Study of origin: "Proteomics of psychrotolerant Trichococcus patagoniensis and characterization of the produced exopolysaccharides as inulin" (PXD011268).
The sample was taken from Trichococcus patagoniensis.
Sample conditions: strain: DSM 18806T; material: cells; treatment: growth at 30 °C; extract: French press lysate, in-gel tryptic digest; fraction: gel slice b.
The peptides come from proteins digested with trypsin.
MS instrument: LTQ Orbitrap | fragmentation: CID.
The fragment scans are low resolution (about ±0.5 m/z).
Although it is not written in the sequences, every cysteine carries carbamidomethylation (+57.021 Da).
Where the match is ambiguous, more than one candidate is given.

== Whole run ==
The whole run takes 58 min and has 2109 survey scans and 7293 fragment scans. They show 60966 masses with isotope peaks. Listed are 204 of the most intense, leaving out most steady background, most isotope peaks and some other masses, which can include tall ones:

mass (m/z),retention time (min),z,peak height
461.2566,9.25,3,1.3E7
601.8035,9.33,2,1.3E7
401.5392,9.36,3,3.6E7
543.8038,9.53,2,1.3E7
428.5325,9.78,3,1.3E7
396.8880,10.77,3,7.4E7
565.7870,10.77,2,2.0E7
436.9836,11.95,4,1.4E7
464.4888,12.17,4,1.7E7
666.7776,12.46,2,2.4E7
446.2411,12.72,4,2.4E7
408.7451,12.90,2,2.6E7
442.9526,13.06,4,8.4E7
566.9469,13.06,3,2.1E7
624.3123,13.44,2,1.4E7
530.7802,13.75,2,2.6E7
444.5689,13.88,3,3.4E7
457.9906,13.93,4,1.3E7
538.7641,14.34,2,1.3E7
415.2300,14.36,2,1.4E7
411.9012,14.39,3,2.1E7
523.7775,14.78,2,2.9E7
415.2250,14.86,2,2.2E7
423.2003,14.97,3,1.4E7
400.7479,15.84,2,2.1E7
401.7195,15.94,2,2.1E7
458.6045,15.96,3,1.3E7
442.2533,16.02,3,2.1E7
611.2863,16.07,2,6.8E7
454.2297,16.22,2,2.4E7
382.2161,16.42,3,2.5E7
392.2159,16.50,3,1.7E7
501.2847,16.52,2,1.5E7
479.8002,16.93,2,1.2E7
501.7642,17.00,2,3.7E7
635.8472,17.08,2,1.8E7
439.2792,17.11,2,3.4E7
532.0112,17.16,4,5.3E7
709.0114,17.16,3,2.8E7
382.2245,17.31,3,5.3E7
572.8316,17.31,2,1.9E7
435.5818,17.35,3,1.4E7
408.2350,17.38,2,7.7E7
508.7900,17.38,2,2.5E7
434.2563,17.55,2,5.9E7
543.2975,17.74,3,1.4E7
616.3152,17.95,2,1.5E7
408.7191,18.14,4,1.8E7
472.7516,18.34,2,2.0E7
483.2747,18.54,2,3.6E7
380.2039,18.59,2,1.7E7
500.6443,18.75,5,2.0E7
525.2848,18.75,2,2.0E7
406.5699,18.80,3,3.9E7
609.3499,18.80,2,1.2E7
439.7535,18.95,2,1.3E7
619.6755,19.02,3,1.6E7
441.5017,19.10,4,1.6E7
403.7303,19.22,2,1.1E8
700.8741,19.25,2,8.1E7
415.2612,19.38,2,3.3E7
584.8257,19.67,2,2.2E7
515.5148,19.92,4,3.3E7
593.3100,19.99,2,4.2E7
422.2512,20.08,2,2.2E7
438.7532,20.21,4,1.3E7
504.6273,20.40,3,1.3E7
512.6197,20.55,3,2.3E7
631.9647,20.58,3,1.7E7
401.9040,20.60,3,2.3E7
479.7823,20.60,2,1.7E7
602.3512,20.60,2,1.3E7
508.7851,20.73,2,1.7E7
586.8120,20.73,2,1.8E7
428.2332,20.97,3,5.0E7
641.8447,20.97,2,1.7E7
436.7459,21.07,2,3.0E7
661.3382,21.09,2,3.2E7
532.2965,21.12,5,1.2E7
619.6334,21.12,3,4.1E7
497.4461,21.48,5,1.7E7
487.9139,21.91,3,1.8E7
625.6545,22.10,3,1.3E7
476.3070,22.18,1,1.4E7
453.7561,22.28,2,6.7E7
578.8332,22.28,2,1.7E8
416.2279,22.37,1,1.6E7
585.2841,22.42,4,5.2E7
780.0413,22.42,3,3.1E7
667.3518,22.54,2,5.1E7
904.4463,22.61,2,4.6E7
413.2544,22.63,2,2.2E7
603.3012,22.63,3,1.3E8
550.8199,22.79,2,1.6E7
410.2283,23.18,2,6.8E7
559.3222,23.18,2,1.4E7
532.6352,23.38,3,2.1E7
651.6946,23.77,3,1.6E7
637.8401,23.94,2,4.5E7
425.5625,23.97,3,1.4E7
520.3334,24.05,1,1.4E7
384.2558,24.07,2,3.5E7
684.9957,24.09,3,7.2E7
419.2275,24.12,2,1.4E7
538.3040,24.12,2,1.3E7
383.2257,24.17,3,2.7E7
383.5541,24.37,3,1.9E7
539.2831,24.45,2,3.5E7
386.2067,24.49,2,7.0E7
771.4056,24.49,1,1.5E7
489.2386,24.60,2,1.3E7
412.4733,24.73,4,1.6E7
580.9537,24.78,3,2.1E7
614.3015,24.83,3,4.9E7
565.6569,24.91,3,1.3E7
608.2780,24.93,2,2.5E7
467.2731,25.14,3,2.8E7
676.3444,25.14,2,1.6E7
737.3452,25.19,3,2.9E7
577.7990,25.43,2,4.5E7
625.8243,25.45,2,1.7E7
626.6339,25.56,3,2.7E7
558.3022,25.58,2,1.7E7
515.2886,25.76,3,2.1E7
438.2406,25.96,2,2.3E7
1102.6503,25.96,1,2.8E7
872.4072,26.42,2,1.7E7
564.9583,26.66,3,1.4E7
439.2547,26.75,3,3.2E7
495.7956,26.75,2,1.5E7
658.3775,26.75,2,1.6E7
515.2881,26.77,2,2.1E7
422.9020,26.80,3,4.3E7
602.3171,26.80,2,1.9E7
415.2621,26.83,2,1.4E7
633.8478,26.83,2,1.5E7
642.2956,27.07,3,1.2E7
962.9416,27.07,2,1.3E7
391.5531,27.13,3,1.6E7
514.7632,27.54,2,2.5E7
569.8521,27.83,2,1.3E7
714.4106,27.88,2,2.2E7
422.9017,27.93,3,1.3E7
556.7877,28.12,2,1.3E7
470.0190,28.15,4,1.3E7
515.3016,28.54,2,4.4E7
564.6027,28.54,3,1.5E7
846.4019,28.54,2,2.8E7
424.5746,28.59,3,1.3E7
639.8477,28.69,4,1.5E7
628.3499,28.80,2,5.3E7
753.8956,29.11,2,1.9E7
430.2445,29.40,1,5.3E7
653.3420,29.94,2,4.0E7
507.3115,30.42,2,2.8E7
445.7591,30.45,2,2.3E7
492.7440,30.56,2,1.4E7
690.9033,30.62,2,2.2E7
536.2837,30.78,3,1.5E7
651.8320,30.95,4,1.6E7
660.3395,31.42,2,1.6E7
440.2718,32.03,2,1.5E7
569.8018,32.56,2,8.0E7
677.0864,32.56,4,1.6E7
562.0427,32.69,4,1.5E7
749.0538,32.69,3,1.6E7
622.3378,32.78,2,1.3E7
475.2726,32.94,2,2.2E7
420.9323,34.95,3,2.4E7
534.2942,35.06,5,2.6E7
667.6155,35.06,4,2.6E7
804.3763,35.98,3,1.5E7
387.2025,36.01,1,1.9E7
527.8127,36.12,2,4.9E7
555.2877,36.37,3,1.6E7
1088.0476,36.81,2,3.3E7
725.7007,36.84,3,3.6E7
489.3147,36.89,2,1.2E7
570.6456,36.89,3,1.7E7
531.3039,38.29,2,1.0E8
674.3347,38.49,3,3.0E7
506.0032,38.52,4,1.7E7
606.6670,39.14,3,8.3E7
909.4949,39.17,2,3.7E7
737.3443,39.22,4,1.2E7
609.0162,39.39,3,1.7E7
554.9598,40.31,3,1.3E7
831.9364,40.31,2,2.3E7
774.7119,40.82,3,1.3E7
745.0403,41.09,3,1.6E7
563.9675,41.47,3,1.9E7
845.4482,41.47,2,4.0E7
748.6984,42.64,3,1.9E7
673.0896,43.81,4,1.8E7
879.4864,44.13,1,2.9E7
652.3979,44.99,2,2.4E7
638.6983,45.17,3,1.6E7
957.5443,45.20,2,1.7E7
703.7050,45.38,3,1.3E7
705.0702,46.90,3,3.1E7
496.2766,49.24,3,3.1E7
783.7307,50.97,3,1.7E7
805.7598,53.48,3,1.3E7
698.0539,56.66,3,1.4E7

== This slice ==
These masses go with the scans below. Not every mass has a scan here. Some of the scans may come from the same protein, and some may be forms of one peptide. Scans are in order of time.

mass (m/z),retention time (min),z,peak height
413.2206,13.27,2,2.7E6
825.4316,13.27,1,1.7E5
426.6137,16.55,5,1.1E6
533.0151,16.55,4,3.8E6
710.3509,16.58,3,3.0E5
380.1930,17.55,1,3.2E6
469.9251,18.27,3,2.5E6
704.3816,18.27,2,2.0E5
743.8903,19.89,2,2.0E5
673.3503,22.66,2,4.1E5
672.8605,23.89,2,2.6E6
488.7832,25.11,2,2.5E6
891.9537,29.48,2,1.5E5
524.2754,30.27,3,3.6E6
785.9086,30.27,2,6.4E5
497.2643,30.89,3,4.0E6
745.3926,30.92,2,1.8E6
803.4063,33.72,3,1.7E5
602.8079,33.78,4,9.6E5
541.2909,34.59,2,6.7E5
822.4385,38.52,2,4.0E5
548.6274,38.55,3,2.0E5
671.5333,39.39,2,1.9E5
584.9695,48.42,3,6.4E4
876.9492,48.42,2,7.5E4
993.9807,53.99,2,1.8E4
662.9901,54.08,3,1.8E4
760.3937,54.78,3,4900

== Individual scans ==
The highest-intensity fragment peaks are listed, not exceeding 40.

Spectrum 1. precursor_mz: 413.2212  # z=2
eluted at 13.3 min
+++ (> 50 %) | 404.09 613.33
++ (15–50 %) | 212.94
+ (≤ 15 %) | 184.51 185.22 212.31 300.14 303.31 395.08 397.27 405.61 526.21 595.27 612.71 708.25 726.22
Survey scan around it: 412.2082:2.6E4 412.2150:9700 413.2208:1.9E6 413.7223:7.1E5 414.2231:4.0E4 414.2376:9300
Likeliest peptide: VLSESYK (near certain)
From: Aspartokinase (C8U37_105124, A0A2T5IN30)
Matched peaks:
* 185.22 = a2
* 212.94 = b2
* 300.14 = b3
* 404.09 = parent-H2O 2+
* 595.27 = y5-H2O
* 613.33 = y5
* 708.25 = y6-H2O
* 726.22 = y6

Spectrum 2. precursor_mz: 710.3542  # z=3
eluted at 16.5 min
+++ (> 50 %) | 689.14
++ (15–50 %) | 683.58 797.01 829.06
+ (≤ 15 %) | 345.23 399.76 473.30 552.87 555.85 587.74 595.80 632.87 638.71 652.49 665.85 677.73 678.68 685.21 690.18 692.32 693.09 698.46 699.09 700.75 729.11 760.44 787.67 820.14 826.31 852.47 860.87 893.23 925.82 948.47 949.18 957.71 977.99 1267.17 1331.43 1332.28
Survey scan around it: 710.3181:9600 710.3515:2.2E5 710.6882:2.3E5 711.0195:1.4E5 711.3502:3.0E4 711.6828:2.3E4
Likeliest peptide: SQEKHSEEM[Oxidation]NDQLLIRR (near certain)
From: Lysine--tRNA ligase (lysS, A0A2T5IPC8)
Matched peaks:
* 345.23 = b3
* 399.76 = y6 2+
* 473.30 = b4
* 587.74 = y9 2+
* 595.80 = y14 3+
* 760.44 = y12 2+
* 826.31 = b7
* 829.06 = y13 2+
* 893.23 = y14 2+
* 957.71 = y15 2+
* 977.99 = b16 2+
* 1331.43 = b11

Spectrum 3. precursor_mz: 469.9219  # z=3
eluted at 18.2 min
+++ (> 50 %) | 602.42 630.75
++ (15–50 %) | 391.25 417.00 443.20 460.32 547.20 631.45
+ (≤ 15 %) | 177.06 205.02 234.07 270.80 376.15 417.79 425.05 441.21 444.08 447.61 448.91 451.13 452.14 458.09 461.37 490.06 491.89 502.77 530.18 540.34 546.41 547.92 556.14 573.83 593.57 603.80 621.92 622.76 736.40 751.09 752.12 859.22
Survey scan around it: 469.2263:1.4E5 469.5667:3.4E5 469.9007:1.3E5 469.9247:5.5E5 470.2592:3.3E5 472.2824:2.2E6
Likeliest peptide: FGGSSLANGTQLKK (very likely)
From: Aspartokinase (C8U37_105124, A0A2T5IN30)
Matched peaks:
* 177.06 = a2
* 205.02 = b2
* 234.07 = a3
* 530.18 = y10 2+
* 573.83 = y11 2+
* 602.42 = y12 2+
* 621.92 = y13-H2O 2+
* 630.75 = y13 2+

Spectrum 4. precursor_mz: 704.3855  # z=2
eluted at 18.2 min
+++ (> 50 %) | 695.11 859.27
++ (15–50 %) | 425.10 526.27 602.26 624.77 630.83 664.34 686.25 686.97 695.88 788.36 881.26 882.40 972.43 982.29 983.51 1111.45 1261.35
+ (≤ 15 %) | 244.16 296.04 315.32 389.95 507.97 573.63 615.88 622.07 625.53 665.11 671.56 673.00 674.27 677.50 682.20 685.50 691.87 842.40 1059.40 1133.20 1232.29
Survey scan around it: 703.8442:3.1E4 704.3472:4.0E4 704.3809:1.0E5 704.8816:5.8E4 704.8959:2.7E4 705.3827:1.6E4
Likeliest peptide: FGGSSLANGTQLKK (near certain)
From: Aspartokinase (C8U37_105124, A0A2T5IN30)
Matched peaks:
* 573.63 = y11 2+
* 602.26 = y12 2+ or b7-H2O
* 630.83 = y13 2+
* 674.27 = y6
* 695.11 = parent-H2O 2+
* 788.36 = y7
* 842.40 = y8-NH3
* 859.27 = y8
* 972.43 = y9
* 1059.40 = y10
* 1133.20 = b12
* 1261.35 = b13

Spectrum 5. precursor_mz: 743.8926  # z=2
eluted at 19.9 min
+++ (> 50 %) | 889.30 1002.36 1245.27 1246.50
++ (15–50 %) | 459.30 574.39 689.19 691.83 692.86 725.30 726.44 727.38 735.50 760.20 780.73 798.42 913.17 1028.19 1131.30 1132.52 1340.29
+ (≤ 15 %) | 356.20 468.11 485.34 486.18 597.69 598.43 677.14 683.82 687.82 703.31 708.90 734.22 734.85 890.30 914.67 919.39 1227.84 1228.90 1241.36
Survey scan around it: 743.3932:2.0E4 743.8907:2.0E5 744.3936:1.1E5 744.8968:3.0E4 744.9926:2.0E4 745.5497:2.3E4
Likeliest peptide: LKNELEADDVNVK (near certain)
From: Aspartokinase (C8U37_105124, A0A2T5IN30)
Matched peaks:
* 356.20 = b3
* 459.30 = y4
* 468.11 = b4-NH3
* 485.34 = b4
* 574.39 = y5
* 598.43 = b5
* 689.19 = y6
* 734.85 = parent-H2O 2+
* 760.20 = y7
* 798.42 = b7
* 889.30 = y8
* 890.30 = y8 13C
* 913.17 = b8
* 1002.36 = y9
* 1028.19 = b9
* 1131.30 = y10
* 1241.36 = b11
* 1245.27 = y11
* 1340.29 = b12

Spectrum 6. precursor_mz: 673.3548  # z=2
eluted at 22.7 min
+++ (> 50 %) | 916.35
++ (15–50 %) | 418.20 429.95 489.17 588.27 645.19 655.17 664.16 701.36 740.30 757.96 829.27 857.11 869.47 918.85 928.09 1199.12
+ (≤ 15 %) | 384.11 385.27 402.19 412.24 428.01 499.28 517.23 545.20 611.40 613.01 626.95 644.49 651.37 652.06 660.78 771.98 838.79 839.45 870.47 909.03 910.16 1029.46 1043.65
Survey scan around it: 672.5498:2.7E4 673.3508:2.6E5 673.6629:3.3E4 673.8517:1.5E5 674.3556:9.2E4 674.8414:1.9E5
Likeliest peptide: GGSDISGAIVAN[Deamidated]GVK (very likely)
From: Aspartokinase (C8U37_105124, A0A2T5IN30)
Matched peaks:
* 402.19 = a5
* 418.20 = y4
* 429.95 = b5
* 489.17 = y5
* 499.28 = b6-H2O
* 517.23 = b6
* 588.27 = y6
* 626.95 = b8-H2O
* 645.19 = b8
* 664.16 = parent-H2O 2+
* 701.36 = y7
* 740.30 = b9-H2O
* 829.27 = y9
* 839.45 = b10-H2O
* 857.11 = b10
* 910.16 = b11-H2O
* 916.35 = y10
* 928.09 = b11
* 1029.46 = y11

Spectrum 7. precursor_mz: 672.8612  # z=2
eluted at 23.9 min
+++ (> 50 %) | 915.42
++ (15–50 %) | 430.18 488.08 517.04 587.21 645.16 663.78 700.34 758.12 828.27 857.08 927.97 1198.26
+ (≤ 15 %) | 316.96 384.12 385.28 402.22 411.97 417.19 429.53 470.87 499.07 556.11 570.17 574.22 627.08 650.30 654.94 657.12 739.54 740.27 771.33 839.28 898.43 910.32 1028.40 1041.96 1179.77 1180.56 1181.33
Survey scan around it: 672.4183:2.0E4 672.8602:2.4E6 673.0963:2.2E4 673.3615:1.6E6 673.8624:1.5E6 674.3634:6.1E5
Relative to scan 6, the neutral mass is about 0.99 Da lighter. Shared peaks include that scan's b5, b6, b8 and b10.
Likeliest peptide: GGSDISGAIVANGVK (near certain)
From: Aspartokinase (C8U37_105124, A0A2T5IN30)
Matched peaks:
* 316.96 = b4
* 402.22 = a5
* 411.97 = b5-H2O
* 417.19 = y4
* 430.18 = b5
* 488.08 = y5
* 499.07 = b6-H2O
* 517.04 = b6
* 556.11 = b7-H2O
* 570.17 = y6-NH3
* 574.22 = b7
* 587.21 = y6
* 627.08 = b8-H2O
* 645.16 = b8
* 663.78 = parent-H2O 2+
* 700.34 = y7
* 740.27 = b9-H2O
* 758.12 = b9
* 771.33 = y8
* 828.27 = y9
* 839.28 = b10-H2O
* 857.08 = b10
* 898.43 = y10-NH3
* 910.32 = b11-H2O
* 915.42 = y10
* 1028.40 = y11
* 1181.33 = b14-NH3
* 1198.26 = b14

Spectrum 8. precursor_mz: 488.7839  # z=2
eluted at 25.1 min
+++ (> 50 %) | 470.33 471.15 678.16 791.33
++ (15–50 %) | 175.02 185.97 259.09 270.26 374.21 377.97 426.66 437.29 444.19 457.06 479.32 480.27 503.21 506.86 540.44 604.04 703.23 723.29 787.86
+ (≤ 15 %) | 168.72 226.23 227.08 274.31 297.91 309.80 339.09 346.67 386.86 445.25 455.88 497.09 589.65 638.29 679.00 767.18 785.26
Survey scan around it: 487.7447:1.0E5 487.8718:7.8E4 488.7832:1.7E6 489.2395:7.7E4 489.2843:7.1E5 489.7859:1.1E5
Likeliest peptide: GQIQIYVR (very likely)
From: Lysine--tRNA ligase (lysS, A0A2T5IPC8)
Matched peaks:
* 175.02 = y1
* 185.97 = b2
* 274.31 = y2
* 437.29 = y3
* 479.32 = parent-H2O 2+
* 540.44 = b5
* 678.16 = y5
* 679.00 = y5 13C
* 703.23 = b6
* 785.26 = b7-NH3
* 791.33 = y6

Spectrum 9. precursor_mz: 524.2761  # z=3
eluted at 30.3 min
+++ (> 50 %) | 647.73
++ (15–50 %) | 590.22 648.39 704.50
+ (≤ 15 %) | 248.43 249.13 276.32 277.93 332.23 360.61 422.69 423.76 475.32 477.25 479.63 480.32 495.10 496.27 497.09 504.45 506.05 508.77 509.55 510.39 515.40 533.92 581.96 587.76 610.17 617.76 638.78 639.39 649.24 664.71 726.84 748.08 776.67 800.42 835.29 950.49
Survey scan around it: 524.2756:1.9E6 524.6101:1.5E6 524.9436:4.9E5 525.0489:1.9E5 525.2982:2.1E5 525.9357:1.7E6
Likeliest peptide: YLDLISNKESFNK (near certain)
From: Lysine--tRNA ligase (lysS, A0A2T5IPC8)
Matched peaks:
* 249.13 = a2
* 533.92 = y9 2+
* 590.22 = y10 2+
* 647.73 = y11 2+

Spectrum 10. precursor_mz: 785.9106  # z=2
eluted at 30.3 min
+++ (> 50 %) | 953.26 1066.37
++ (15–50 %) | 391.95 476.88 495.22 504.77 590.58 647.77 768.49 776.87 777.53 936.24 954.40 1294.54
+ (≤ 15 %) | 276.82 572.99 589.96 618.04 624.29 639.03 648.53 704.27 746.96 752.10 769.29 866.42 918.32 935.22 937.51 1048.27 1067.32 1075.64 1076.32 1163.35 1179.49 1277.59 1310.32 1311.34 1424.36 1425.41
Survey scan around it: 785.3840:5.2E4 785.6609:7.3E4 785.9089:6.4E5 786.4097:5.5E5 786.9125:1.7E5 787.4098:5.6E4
Likeliest peptide: YLDLISNKESFNK (near certain)
From: Lysine--tRNA ligase (lysS, A0A2T5IPC8)
Matched peaks:
* 276.82 = b2
* 391.95 = b3
* 495.22 = y4
* 590.58 = y10 2+
* 618.04 = b5
* 624.29 = y5
* 647.77 = y11 2+
* 704.27 = y12 2+
* 752.10 = y6
* 776.87 = parent-H2O 2+
* 777.53 = parent-NH3 2+
* 866.42 = y7
* 935.22 = y8-H2O
* 936.24 = y8-NH3
* 953.26 = y8
* 954.40 = y8 13C
* 1066.37 = y9
* 1067.32 = y9 13C
* 1076.32 = b9
* 1163.35 = b10
* 1179.49 = y10
* 1277.59 = y11-NH3
* 1294.54 = y11
* 1310.32 = b11
* 1311.34 = b11 13C
* 1424.36 = b12

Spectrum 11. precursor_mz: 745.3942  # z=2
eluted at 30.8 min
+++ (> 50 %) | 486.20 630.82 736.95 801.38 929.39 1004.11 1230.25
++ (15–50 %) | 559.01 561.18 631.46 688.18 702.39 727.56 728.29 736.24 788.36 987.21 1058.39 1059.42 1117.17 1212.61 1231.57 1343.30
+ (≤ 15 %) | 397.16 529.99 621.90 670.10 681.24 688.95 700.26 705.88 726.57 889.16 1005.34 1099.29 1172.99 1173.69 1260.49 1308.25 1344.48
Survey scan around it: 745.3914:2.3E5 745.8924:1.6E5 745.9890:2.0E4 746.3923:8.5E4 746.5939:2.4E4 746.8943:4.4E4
Likeliest peptide: NDSDEKVTDLLIK (near certain)
From: Aspartokinase (C8U37_105124, A0A2T5IN30)
Matched peaks:
* 486.20 = y4
* 529.99 = y9 2+
* 559.01 = b10 2+
* 561.18 = b5
* 630.82 = y11 2+
* 688.18 = y12 2+
* 702.39 = y6
* 736.24 = parent-H2O 2+
* 788.36 = b7
* 801.38 = y7
* 889.16 = b8
* 929.39 = y8
* 987.21 = b9-NH3
* 1004.11 = b9
* 1058.39 = y9
* 1059.42 = y9 13C
* 1099.29 = b10-H2O
* 1117.17 = b10
* 1173.69 = y10
* 1230.25 = b11
* 1260.49 = y11
* 1343.30 = b12
* 1344.48 = b12 13C

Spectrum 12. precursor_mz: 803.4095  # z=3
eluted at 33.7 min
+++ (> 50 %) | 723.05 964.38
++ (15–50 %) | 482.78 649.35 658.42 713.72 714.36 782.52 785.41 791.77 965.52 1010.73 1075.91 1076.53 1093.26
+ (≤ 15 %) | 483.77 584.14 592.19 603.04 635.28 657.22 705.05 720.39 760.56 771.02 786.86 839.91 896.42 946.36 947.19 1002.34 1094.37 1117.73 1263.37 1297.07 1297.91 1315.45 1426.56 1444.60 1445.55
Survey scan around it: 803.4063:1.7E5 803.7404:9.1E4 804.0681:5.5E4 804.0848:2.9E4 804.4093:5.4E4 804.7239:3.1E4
Likeliest peptide: EKMQTLREEGIEPFQNGFVR (near certain)
From: Lysine--tRNA ligase (lysS, A0A2T5IPC8)
Matched peaks:
* 482.78 = y8 2+
* 592.19 = y5
* 649.35 = b11-H2O 2+
* 658.42 = b11 2+
* 713.72 = b12-H2O 2+
* 720.39 = y6
* 723.05 = b12 2+
* 760.56 = y19 3+
* 839.91 = y14 2+
* 896.42 = y15 2+
* 964.38 = y8
* 965.52 = y8 13C
* 1010.73 = y17 2+
* 1075.91 = y18 2+
* 1093.26 = y9
* 1094.37 = y9 13C
* 1117.73 = b19 2+
* 1263.37 = y11
* 1315.45 = b11
* 1426.56 = b12-H2O
* 1444.60 = b12
* 1445.55 = b12 13C

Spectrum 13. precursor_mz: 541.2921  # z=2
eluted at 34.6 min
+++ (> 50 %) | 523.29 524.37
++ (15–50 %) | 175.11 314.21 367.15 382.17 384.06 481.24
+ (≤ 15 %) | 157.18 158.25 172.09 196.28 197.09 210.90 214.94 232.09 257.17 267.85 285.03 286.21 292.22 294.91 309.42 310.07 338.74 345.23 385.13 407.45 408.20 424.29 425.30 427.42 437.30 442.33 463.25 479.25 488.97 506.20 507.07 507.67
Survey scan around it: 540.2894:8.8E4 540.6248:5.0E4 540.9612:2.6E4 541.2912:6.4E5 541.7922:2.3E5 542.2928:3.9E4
Likeliest peptide: no peptide assigned

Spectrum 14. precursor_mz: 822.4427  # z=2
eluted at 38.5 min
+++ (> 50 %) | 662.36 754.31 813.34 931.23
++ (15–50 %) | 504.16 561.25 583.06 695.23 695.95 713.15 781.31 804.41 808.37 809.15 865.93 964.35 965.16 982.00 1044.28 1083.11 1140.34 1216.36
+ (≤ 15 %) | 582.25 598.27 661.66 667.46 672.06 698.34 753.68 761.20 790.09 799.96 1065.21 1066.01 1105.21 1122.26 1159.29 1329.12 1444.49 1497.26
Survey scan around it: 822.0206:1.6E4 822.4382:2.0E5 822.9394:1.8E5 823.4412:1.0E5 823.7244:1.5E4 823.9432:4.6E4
Likeliest peptide: QADLGDIIGVTGPIM[Oxidation]K (near certain)
From: Lysine--tRNA ligase (lysS, A0A2T5IPC8)
Matched peaks:
* 504.16 = y4
* 561.25 = y5
* 583.06 = b6-NH3
* 662.36 = y6
* 695.23 = b7-H2O
* 695.95 = b7-NH3
* 713.15 = b7
* 761.20 = y7
* 799.96 = y8-H2O
* 808.37 = b8-H2O
* 809.15 = b8-NH3
* 813.34 = parent-H2O 2+
* 931.23 = y9
* 964.35 = b10-H2O
* 965.16 = b10-NH3
* 1044.28 = y10
* 1065.21 = b11-H2O
* 1083.11 = b11
* 1122.26 = b12-H2O
* 1140.34 = b12
* 1159.29 = y11
* 1216.36 = y12
* 1444.49 = y14

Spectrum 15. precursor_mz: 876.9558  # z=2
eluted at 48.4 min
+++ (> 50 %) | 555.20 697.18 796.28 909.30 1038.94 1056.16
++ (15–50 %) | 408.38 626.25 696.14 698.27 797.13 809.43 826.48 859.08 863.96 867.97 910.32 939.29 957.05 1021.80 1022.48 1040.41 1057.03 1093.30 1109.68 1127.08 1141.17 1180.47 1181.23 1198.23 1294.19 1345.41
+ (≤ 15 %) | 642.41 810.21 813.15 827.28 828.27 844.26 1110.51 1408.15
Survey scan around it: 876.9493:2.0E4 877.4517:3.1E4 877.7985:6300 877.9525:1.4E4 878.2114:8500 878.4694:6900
Likeliest peptide: ASGENNSAILVAAFFNK (near certain)
From: Aspartokinase (C8U37_105124, A0A2T5IN30)
Matched peaks:
* 555.20 = y4
* 626.25 = y5
* 697.18 = y6
* 698.27 = y6 13C
* 796.28 = y7
* 797.13 = y7 13C
* 844.26 = b9
* 867.97 = parent-H2O 2+
* 909.30 = y8
* 910.32 = y8 13C
* 939.29 = b10-H2O
* 957.05 = b10
* 1022.48 = y9
* 1056.16 = b11
* 1057.03 = b11 13C
* 1093.30 = y10
* 1180.47 = y11
* 1198.23 = b13
* 1345.41 = b14

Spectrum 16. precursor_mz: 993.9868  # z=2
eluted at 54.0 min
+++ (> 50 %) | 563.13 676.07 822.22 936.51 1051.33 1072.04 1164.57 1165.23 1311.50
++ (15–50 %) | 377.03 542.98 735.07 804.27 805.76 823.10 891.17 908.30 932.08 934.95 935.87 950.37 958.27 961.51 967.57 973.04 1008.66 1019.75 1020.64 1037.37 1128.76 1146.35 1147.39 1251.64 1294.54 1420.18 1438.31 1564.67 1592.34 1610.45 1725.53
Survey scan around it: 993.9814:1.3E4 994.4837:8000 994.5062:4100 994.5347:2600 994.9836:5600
Likeliest peptide: GNPFFIFLTQSGETADSR (near certain)
From: Glutamine--fructose-6-phosphate aminotransferase [isomerizing] (glmS, A0A2T5INW7)
Matched peaks:
* 377.03 = y3
* 563.13 = b5
* 676.07 = b6
* 735.07 = y7
* 804.27 = y8-H2O
* 822.22 = y8
* 823.10 = y8 13C
* 908.30 = y16 2+ or a8
* 936.51 = b8
* 950.37 = y9
* 1037.37 = b9
* 1051.33 = y10
* 1146.35 = y11-H2O
* 1147.39 = b10-H2O or y11-NH3
* 1164.57 = y11
* 1165.23 = b10
* 1294.54 = y12-NH3
* 1311.50 = y12
* 1438.31 = b13
* 1610.45 = b15
* 1725.53 = b16

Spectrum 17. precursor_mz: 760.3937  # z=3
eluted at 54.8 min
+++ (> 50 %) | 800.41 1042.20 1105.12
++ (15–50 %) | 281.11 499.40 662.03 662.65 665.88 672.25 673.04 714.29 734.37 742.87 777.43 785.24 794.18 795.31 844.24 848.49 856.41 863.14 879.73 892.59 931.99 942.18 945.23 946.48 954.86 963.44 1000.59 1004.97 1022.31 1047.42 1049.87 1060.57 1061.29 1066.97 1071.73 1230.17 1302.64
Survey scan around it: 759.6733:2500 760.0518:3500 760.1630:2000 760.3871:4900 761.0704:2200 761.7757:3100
Likeliest peptide: YQDIVDELEIDPSVMAIISK isolated at M+1 (very likely)
From: Aspartokinase (C8U37_105124, A0A2T5IN30)
Matched peaks:
* 662.65 = y6
* 734.37 = b6
* 848.49 = y8
* 863.14 = b7
* 879.73 = y16 2+
* 1060.57 = y10
* 1066.97 = b19 2+
* 1302.64 = y12

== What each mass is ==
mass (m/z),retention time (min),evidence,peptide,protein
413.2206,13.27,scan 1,VLSESYK,Aspartokinase (A0A2T5IN30)
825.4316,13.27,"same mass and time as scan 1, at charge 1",VLSESYK,Aspartokinase (A0A2T5IN30)
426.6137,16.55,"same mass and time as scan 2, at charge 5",SQEKHSEEM[Oxidation]NDQLLIRR,lysS
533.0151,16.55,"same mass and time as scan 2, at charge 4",SQEKHSEEM[Oxidation]NDQLLIRR,lysS
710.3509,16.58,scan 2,SQEKHSEEM[Oxidation]NDQLLIRR,lysS
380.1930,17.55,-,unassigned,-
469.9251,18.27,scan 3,FGGSSLANGTQLKK,Aspartokinase (A0A2T5IN30)
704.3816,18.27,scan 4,FGGSSLANGTQLKK,Aspartokinase (A0A2T5IN30)
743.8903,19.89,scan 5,LKNELEADDVNVK,Aspartokinase (A0A2T5IN30)
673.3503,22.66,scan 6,GGSDISGAIVAN[Deamidated]GVK,Aspartokinase (A0A2T5IN30)
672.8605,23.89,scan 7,GGSDISGAIVANGVK,Aspartokinase (A0A2T5IN30)
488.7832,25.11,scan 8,GQIQIYVR,lysS
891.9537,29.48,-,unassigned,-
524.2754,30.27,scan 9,YLDLISNKESFNK,lysS
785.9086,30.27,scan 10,YLDLISNKESFNK,lysS
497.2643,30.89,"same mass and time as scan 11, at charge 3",NDSDEKVTDLLIK,Aspartokinase (A0A2T5IN30)
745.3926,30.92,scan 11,NDSDEKVTDLLIK,Aspartokinase (A0A2T5IN30)
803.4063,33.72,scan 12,EKMQTLREEGIEPFQNGFVR,lysS
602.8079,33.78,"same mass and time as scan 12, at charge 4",EKMQTLREEGIEPFQNGFVR,lysS
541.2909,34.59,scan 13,unassigned,-
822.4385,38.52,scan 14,QADLGDIIGVTGPIM[Oxidation]K,lysS
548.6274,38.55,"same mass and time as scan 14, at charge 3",QADLGDIIGVTGPIM[Oxidation]K,lysS
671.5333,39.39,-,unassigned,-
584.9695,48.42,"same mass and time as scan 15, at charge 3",ASGENNSAILVAAFFNK,Aspartokinase (A0A2T5IN30)
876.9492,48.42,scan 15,ASGENNSAILVAAFFNK,Aspartokinase (A0A2T5IN30)
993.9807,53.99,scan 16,GNPFFIFLTQSGETADSR,glmS
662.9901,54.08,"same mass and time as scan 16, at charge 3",GNPFFIFLTQSGETADSR,glmS
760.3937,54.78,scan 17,YQDIVDELEIDPSVMAIISK isolated at M+1,Aspartokinase (A0A2T5IN30)

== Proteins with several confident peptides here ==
- Scans 1, 3, 4, 5, 6, 7, 11, 15 and 17: 7 peptides of Aspartokinase (C8U37_105124, A0A2T5IN30). These scans cover residues 6-19, 42-54, 76-95, 117-133, 159-165, 197-211 and 369-381 of its 453 residues.
- Scans 2, 8, 9, 10, 12 and 14: 5 peptides of Lysine--tRNA ligase (lysS, A0A2T5IPC8). These scans cover residues 2-38, 90-97, 111-126 and 167-179 of its 501 residues.